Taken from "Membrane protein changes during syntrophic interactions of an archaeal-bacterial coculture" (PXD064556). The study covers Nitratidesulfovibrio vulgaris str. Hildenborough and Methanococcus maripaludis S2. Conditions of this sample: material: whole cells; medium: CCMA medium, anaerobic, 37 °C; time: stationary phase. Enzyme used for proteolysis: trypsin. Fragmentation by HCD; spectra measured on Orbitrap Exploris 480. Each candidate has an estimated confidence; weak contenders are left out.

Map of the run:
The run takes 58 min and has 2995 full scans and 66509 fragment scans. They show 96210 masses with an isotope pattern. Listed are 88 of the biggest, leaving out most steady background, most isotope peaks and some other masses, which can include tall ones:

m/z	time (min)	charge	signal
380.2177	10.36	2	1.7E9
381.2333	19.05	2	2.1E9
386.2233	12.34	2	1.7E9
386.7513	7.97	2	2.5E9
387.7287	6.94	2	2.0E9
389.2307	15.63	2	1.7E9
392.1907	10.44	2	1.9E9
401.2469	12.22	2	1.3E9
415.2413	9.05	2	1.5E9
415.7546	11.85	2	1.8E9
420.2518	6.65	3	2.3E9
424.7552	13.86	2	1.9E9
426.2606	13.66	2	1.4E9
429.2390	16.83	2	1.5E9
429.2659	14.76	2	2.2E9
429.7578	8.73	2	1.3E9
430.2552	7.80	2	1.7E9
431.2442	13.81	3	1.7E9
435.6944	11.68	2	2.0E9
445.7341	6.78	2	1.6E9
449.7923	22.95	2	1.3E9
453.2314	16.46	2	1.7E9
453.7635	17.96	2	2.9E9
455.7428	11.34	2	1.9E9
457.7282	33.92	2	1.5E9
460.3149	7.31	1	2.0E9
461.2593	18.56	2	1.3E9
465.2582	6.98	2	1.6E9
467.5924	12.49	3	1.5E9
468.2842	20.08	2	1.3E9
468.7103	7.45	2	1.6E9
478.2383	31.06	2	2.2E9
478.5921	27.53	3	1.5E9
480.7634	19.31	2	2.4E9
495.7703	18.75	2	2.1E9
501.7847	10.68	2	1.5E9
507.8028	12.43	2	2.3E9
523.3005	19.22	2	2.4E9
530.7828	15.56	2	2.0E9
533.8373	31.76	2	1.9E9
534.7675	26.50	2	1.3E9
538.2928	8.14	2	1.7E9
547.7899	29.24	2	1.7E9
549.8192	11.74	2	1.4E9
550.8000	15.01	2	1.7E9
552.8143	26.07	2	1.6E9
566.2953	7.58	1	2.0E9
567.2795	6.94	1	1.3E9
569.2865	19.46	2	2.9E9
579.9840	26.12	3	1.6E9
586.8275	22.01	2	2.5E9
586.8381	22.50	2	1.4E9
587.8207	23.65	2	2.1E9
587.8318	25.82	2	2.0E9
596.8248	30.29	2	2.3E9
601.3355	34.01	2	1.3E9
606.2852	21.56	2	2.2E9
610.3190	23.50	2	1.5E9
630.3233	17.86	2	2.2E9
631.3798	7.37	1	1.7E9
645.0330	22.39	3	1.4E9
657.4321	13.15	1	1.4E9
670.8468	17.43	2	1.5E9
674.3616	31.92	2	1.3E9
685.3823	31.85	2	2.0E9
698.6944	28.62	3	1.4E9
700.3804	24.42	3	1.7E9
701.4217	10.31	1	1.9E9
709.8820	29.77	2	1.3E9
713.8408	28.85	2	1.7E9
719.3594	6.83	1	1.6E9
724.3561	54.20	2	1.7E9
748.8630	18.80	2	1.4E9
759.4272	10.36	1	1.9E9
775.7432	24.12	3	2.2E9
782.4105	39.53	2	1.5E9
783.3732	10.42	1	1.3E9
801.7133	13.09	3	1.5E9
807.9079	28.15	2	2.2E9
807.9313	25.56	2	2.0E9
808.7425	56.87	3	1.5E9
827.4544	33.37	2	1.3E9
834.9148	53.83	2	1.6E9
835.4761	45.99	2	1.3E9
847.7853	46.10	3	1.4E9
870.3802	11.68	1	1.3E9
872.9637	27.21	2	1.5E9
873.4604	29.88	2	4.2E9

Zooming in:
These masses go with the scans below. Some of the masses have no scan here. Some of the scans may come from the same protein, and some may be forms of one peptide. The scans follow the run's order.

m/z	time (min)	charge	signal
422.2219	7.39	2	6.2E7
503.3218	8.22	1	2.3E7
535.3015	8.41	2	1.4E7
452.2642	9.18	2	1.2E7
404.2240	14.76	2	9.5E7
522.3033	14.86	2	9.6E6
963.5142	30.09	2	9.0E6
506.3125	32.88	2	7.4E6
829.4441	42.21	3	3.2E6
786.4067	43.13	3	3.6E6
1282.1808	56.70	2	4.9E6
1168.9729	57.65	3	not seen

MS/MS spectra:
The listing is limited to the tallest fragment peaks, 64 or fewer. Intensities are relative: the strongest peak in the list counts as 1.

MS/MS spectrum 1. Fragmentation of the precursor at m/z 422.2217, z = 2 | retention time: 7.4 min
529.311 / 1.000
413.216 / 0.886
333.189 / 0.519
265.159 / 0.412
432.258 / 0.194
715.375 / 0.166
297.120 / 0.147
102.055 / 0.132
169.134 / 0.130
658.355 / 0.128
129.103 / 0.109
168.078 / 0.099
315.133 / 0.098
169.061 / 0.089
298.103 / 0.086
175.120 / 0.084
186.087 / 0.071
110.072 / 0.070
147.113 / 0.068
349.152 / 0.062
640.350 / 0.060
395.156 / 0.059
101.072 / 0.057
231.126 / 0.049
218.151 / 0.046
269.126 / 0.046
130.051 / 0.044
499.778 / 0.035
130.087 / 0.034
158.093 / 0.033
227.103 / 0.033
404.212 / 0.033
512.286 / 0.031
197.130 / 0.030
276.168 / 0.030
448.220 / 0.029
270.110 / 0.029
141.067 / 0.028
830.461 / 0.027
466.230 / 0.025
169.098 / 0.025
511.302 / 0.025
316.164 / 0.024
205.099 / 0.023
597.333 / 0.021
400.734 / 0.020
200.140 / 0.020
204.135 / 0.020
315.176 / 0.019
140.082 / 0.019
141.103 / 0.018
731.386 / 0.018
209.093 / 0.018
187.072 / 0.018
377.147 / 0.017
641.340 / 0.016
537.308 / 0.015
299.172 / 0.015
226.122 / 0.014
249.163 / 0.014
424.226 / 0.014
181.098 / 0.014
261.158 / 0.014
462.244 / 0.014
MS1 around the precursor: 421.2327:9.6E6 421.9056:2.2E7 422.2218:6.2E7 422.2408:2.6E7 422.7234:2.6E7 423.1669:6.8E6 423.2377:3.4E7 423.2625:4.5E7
Call: QGEPVGTR
How sure: secure, 99%
Fragment matches: y5 (529.311), prec-H2O++ (413.216), y3 (333.189), y5++ (265.159), y4 (432.258), y7 (715.375), b3-H2O (297.120), imm. E (102.055), PV-CO internal (169.134), y6 (658.355), b2-H2O (168.078), b3 (315.133), b2-NH3 (169.061), b3-NH3 (298.103), y1 (175.120), b2 (186.087), y6-H2O (640.350), b4-NH3 (395.156), a1 (101.072), a2 (158.093), EP internal (227.103), y5-NH3 (512.286), PV internal (197.130), y2 (276.168), y5-H2O (511.302), y3-NH3 (316.164), y3-H2O (315.176), EP-H2O internal (209.093), GE internal (187.072)

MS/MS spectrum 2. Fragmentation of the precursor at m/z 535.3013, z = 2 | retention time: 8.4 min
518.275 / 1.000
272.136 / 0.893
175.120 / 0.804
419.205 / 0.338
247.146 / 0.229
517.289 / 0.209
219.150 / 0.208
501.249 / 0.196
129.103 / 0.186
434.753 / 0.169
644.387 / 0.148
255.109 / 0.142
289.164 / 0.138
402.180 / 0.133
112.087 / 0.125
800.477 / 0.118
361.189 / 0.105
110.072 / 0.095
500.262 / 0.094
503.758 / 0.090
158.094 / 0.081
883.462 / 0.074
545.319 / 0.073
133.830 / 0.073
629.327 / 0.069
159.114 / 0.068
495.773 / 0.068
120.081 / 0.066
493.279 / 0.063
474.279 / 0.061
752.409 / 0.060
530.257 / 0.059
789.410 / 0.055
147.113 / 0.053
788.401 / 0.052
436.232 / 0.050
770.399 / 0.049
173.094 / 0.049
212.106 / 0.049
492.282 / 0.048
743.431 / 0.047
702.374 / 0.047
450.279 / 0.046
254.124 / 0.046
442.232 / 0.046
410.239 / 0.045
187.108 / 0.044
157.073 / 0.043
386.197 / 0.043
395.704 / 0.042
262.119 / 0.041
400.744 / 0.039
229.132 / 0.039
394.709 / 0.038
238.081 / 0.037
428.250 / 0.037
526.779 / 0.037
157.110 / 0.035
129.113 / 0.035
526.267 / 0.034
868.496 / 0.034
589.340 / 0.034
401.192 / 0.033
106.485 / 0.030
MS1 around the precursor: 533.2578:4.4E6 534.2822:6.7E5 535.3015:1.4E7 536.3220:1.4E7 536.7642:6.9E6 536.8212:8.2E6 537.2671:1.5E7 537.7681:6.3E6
Call: unidentified

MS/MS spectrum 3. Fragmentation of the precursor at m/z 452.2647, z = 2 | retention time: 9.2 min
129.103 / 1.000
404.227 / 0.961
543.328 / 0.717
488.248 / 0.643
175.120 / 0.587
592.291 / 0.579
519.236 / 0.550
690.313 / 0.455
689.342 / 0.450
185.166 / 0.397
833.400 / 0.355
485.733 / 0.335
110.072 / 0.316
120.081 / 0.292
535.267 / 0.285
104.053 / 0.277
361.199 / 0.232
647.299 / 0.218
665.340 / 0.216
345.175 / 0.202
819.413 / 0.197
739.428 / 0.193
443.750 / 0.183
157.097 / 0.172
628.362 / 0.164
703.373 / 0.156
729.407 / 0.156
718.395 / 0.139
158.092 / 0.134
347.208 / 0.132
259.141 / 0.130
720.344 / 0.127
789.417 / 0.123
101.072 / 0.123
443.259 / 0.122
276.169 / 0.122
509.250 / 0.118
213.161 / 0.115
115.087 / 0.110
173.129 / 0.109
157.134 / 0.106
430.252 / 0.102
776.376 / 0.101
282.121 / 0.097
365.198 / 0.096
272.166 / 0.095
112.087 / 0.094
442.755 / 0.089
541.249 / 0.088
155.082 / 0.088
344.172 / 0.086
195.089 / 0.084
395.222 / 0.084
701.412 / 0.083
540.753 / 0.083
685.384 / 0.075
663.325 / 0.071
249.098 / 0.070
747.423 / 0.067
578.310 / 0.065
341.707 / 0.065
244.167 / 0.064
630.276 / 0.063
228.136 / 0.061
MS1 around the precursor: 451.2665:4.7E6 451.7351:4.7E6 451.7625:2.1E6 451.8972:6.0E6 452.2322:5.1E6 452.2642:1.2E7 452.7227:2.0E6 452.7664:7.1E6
Call: FGRPVATR
How sure: secure, 99%
Fragment matches: y5 (543.328), y1 (175.120), imm. F (120.081), b3 (361.199), y7-NH3 (739.428), prec-NH3++ (443.750), b6 (628.362), b7 (729.407), y1-NH3 (158.092), y3 (347.208), y2-NH3 (259.141), prec-H2O++ (443.259), y2 (276.169), y5++ (272.166), imm. R-NH3 (112.087), b3-NH3 (344.172), a7 (701.412), y6-NH3++ (341.707)
Probable co-eluting peptide: GVVQHGSPGMGATR/3 at m/z 451.90, with b2 (157.097), y4 (404.227), y5 (535.267), b6 (578.310), y6 (592.291), b7 (665.340), y7 (689.342), y8 (776.376), b9 (819.413), y9 (833.400)

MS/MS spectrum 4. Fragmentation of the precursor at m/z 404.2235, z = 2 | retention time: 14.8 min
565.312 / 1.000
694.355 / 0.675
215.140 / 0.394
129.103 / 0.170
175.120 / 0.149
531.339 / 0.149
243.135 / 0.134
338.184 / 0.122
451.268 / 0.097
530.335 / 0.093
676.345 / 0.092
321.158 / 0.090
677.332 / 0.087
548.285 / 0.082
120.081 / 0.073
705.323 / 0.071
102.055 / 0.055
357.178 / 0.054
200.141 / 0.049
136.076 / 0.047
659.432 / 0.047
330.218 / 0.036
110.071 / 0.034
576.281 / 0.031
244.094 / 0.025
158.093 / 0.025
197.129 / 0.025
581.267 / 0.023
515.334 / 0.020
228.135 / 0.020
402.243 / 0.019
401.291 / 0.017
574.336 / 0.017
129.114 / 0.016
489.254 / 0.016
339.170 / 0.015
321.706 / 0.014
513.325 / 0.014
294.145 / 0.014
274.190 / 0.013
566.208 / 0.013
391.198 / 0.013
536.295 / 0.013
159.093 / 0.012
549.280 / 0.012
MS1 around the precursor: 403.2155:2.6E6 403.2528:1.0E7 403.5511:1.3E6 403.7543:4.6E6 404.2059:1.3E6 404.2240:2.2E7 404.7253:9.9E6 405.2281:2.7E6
Call: no peptide assigned

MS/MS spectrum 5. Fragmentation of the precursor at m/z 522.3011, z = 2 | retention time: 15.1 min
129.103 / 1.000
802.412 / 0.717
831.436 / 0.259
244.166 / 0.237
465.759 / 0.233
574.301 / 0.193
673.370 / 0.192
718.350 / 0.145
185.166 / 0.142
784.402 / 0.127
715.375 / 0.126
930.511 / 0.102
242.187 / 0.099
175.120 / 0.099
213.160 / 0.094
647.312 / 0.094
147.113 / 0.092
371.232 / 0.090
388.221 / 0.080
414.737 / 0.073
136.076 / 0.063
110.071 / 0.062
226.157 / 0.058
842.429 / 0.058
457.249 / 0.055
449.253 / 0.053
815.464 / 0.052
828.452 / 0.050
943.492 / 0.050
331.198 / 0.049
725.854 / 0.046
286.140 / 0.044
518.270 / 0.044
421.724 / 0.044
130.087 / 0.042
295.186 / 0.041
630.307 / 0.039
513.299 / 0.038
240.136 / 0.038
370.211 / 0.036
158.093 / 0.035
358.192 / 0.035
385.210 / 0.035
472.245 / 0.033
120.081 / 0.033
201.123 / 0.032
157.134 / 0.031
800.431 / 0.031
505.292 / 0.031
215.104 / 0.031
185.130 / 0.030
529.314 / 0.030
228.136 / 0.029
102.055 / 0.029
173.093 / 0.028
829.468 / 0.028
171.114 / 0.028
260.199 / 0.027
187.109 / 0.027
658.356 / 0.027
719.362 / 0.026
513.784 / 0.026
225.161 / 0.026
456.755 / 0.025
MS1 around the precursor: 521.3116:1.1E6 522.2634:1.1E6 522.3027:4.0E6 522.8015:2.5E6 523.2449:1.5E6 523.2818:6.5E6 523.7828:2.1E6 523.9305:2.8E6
Call: LKEVWGSPK
How sure: secure, 99%
Fragment matches: y1-H2O (129.103), y7 (802.412), y2 (244.166), y8++ (465.759), y5 (574.301), y6 (673.370), y7-H2O (784.402), y8 (930.511), b2 (242.187), y1 (147.113), b3 (371.232), y4 (388.221), y2-H2O (226.157), y8-NH3++ (457.249), y3 (331.198), y1-NH3 (130.087), prec-H2O++ (513.299), y4-H2O (370.211), b7 (800.431), imm. E (102.055), prec-NH3++ (513.784), b2-NH3 (225.161), y8-H2O++ (456.755)

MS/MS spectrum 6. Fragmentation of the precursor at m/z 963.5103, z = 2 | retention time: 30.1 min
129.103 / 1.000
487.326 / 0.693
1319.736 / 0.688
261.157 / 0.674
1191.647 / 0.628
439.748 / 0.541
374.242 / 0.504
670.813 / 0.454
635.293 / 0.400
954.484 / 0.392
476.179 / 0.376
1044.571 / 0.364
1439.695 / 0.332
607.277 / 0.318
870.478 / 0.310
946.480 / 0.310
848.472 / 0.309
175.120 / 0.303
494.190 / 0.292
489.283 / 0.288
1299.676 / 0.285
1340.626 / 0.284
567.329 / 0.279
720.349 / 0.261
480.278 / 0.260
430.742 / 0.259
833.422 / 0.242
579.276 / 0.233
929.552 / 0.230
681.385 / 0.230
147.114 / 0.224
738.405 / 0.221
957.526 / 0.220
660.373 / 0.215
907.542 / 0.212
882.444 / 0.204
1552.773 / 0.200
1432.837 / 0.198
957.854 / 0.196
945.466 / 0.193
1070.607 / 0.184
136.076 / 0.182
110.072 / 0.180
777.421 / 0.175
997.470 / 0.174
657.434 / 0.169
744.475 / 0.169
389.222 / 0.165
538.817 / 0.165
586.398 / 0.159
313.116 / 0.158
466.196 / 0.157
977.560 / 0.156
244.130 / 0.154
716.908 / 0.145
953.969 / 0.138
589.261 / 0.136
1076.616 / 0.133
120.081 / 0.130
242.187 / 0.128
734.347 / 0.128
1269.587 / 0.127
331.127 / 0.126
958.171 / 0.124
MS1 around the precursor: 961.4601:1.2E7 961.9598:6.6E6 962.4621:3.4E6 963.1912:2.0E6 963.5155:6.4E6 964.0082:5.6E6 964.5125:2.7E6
Call: ADGSYIKFDSNAAVLLNK
How sure: secure, 99%
Fragment matches: y1-H2O (129.103), y4 (487.326), y12 (1319.736), y2 (261.157), y11 (1191.647), y3 (374.242), b13++ (670.813), b12++ (635.293), b5-H2O (476.179), y10 (1044.571), b14 (1439.695), b6 (607.277), y16++ (870.478), b5 (494.190), b13 (1340.626), b14++ (720.349), b16++ (833.422), y9 (929.552), y1 (147.114), y12++ (660.373), b8 (882.444), b15 (1552.773), y13 (1432.837), imm. Y (136.076), b9 (997.470), y6 (657.434), y5 (586.398), b4-H2O (313.116), a5 (466.196), y2-NH3 (244.130), y13++ (716.908), b6-H2O (589.261), imm. F (120.081), IK internal (242.187), b12 (1269.587), b4 (331.127)

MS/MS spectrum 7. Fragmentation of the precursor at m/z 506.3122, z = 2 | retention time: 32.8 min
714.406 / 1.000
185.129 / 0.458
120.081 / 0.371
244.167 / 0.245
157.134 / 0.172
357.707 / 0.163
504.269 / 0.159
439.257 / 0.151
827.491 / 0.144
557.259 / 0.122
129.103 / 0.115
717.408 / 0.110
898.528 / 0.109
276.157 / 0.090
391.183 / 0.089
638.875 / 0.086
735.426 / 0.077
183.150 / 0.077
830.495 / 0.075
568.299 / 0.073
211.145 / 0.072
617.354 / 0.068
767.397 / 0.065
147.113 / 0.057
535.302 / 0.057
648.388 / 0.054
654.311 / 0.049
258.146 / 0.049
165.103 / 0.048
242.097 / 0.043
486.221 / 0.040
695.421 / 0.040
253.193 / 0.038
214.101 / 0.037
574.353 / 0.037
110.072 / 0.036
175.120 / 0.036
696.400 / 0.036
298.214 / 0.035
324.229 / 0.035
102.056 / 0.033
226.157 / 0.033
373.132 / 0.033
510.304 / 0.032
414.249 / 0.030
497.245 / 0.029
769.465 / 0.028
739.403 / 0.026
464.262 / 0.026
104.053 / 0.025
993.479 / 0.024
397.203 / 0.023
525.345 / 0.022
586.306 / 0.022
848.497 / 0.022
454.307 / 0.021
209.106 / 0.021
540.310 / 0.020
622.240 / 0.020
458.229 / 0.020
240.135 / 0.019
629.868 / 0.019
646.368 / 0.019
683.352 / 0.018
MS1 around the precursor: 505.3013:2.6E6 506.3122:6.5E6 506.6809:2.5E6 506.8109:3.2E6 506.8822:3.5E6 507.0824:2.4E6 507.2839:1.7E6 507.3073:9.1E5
Call: IAIPILDEK
How sure: uncertain, 50%
Also possible: LAIPILDEK (uncertain, 50%)
Fragment matches (top candidate): y6 (714.406), b2 (185.129), a2 (157.134), y6++ (357.707), y4 (504.269), PILD internal (439.257), y7 (827.491), y1-H2O (129.103), y8 (898.528), y2 (276.157), y3 (391.183), IP-CO internal (183.150), PILDE internal (568.299), IP internal (211.145), y5 (617.354), y1 (147.113), y2-H2O (258.146), y6-H2O (696.400), b3 (298.214), IPI internal (324.229), imm. E (102.056), y7++ (414.249)

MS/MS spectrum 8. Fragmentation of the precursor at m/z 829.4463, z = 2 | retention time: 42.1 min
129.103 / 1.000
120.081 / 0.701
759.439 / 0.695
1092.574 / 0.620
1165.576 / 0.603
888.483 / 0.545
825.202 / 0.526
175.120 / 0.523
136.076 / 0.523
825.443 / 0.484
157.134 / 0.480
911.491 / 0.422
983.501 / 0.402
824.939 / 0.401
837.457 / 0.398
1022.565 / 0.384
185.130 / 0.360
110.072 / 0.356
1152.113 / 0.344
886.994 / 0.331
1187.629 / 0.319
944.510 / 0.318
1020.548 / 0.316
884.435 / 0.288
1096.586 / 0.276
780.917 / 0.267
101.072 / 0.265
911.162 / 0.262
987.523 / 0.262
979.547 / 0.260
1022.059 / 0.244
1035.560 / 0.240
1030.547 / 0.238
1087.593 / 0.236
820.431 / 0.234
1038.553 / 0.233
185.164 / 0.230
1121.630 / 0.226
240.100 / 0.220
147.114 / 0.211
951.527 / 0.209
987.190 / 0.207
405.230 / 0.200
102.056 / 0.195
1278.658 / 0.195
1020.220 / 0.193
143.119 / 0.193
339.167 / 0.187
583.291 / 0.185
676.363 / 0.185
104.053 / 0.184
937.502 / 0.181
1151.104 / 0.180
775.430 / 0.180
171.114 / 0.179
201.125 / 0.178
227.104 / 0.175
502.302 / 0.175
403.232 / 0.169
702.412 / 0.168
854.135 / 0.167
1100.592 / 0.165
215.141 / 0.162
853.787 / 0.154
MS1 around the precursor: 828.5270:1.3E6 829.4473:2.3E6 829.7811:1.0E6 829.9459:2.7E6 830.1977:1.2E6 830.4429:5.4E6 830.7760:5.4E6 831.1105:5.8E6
Call: KGKFYGPFTSAK(ac)ER
How sure: outside chance, 15%
Also possible: K(ac)GKFYGPFTSAKER (outside chance, 10%)
Fragment matches (top candidate): imm. F (120.081), y1 (175.120), imm. Y (136.076), prec-H2O++ (820.431), imm. E (102.056), imm. K(ac) (143.119)
Probable co-eluting peptide: AIEEPLRQIASNAGFEGSIVVER/3 at m/z 829.12, with b2 (185.130), y3 (403.232), y4 (502.302), y6 (702.412), y7 (759.439), y8 (888.483), y10 (1092.574), b10 (1121.630)

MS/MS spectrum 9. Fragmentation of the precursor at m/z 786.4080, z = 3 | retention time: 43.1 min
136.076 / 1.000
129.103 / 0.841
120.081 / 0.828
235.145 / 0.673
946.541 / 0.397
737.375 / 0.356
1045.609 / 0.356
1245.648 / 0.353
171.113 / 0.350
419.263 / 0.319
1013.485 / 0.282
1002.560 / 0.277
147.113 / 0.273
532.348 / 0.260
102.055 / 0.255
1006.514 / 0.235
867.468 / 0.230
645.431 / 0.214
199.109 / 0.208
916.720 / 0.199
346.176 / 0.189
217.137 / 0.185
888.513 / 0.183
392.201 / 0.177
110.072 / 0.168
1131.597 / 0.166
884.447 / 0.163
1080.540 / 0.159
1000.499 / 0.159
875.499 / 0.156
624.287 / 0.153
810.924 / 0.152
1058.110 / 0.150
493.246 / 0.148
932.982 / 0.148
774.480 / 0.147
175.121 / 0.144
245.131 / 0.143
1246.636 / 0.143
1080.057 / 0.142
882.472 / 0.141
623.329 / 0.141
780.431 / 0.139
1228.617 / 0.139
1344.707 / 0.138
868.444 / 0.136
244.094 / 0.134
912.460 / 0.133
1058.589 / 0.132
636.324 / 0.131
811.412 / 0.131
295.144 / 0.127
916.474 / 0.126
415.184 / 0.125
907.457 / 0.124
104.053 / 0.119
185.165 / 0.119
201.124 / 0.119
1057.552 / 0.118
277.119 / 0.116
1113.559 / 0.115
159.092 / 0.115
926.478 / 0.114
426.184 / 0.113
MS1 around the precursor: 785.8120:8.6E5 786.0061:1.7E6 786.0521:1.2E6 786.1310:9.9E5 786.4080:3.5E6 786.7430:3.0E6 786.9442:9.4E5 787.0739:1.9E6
Call: TPFFMIFEVNENNEIIGSKK
How sure: secure, 99%
Fragment matches: y1-H2O (129.103), imm. F (120.081), b6 (737.375), y11 (1245.648), a2 (171.113), y4 (419.263), b8 (1013.485), y9 (1002.560), y1 (147.113), y5 (532.348), imm. E (102.055), y17++ (1006.514), y15++ (867.468), y6 (645.431), b2 (199.109), b3 (346.176), y8 (888.513), PFF internal (392.201), y10 (1131.597), b7 (884.447), b5 (624.287), y14++ (810.924), b4 (493.246), y16++ (932.982), y7 (774.480), PF internal (245.131), y18++ (1080.057), y11++ (623.329), y11-NH3 (1228.617), y12 (1344.707), NE internal (244.094), PFFMI internal (636.324), FF internal (295.144), imm. M (104.053), FE internal (277.119), FFM internal (426.184)
Probable co-eluting peptide: LGEDIVATELLFPR/2 at m/z 786.94, with y1 (175.121), b4 (415.184), y7 (875.499), y8 (946.541), y9 (1045.609)

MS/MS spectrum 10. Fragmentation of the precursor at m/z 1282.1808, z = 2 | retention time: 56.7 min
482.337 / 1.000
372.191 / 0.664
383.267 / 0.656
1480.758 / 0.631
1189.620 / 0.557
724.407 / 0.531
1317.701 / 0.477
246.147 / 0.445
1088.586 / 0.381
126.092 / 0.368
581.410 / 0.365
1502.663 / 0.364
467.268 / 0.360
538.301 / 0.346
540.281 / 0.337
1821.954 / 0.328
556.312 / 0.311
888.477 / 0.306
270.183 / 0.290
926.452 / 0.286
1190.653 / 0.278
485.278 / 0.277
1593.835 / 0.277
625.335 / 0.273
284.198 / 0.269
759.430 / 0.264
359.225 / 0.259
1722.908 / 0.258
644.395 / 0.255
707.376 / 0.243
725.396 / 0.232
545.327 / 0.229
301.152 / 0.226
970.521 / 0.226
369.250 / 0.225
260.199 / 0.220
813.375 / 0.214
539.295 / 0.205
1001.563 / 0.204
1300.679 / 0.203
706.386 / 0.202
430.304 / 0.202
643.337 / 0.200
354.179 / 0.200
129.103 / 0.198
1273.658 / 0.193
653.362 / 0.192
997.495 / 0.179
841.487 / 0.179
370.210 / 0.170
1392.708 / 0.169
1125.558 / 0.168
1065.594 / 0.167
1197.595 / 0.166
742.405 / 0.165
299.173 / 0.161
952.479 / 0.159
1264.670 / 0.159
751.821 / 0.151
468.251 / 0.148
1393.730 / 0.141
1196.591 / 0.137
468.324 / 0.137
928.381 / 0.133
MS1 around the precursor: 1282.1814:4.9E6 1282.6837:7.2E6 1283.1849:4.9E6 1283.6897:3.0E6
Call: SVNALASVVELYQTSLEDVDAVLK
How sure: secure, 99%
Fragment matches: b4 (372.191), y13 (1480.758), y11 (1189.620), b8-H2O (724.407), y12 (1317.701), y10 (1088.586), b5-H2O (467.268), b6-H2O (538.301), y16 (1821.954), b6 (556.312), y8 (888.477), b5 (485.278), y14 (1593.835), b7-H2O (625.335), AVL internal (284.198), y7 (759.430), y15 (1722.908), y6 (644.395), b8-NH3 (725.396), y5 (545.327), b3 (301.152), b10 (970.521), y2 (260.199), y9 (1001.563), y12-NH3 (1300.679), y4 (430.304), b7 (643.337), b4-H2O (354.179), y1-H2O (129.103), prec-NH3++ (1273.658), b9 (841.487), NALA internal (370.210), b11-H2O (1065.594), b8 (742.405), NAL internal (299.173), b5-NH3 (468.251)

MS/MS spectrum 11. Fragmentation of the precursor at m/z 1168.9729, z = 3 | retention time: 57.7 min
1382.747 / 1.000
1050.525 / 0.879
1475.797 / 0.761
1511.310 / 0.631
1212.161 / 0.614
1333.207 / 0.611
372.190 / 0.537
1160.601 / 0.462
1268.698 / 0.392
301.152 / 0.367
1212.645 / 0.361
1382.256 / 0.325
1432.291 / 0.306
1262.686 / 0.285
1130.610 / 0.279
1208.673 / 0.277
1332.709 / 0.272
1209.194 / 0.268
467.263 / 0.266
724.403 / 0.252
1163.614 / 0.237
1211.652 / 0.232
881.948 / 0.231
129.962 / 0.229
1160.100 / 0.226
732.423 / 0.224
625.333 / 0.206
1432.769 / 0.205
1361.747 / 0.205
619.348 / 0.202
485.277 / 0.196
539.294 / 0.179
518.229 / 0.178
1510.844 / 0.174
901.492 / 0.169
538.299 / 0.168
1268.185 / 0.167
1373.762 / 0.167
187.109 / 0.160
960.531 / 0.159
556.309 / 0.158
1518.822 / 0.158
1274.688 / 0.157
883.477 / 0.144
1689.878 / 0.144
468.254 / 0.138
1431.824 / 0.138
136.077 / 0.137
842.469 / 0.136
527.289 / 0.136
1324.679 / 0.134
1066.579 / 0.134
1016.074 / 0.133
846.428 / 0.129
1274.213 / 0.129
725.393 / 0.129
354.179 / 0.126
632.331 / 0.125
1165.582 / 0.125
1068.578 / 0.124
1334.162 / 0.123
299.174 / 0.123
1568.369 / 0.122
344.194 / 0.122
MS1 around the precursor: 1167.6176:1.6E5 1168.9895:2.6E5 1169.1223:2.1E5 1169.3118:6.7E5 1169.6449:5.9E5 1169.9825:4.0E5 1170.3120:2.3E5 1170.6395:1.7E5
Against scan 10, the neutral mass is about 941.55 Da heavier. The peaks in common include that scan's b3, b4, b5 and b6.
Call: SVNALASVVELYQTSLEDVDAVLKEVLSGNLTK
How sure: probable, 90%
Fragment matches: y25++ isotope (1382.747), b14 (1475.797), y22++ isotope (1212.161), y24++ isotope (1333.207), b4 (372.190), y23++ isotope (1268.698), b3 (301.152), y25++ (1382.256), y24++ (1332.709), b5-H2O (467.263), b8-H2O (724.403), y22++ (1211.652), y7 (732.423), b7-H2O (625.333), y6 (619.348), b5 (485.277), b6-NH3 (539.294), b6-H2O (538.299), y23++ (1268.185), b2 (187.109), y9 (960.531), b6 (556.309), b5-NH3 (468.254), imm. Y (136.077), y16-NH3++ (842.469), b11-NH3 (1066.579), b8-NH3 (725.393), b4-H2O (354.179), NAL internal (299.174), a4 (344.194)

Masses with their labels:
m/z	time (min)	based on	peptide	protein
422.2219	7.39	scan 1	QGEPVGTR	rplN
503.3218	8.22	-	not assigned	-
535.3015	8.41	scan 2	not assigned	-
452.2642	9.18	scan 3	FGRPVATR	msrA
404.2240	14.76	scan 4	not assigned	-
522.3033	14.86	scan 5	LKEVWGSPK	msrA
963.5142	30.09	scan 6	ADGSYIKFDSNAAVLLNK	rplN
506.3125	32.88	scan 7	IAIPILDEK (I or L uncertain)	Nitrogenase related protein (Q6M026)
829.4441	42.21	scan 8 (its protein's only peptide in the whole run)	KGKFYGPFTSAK(ac)ER (only a guess)	uvrC, if the peptide is right (rests on one peptide)
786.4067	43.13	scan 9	TPFFMIFEVNENNEIIGSKK	Nitrogenase related protein (Q6M026)
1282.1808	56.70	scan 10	SVNALASVVELYQTSLEDVDAVLK	Nitrogenase related protein (Q6M026)
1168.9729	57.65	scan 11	SVNALASVVELYQTSLEDVDAVLKEVLSGNLTK	Nitrogenase related protein (Q6M026)

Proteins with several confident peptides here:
- Scans 1 and 6: 2 peptides of Large ribosomal subunit protein uL14 (rplN, Q72CH0, Nitratidesulfovibrio vulgaris). These scans cover residues 72-97 of its 122 residues.
- Scans 3 and 5: 2 peptides of Peptide methionine sulfoxide reductase MsrA (msrA, Q72AK8, Nitratidesulfovibrio vulgaris). These scans cover residues 155-162 and 200-208 of its 208 residues.
- Scans 7, 9, 10 and 11: 4 peptides of Nitrogenase related protein (MMP0447, Q6M026, Methanococcus maripaludis). These scans cover residues 3-11, 20-39 and 85-117 of its 119 residues.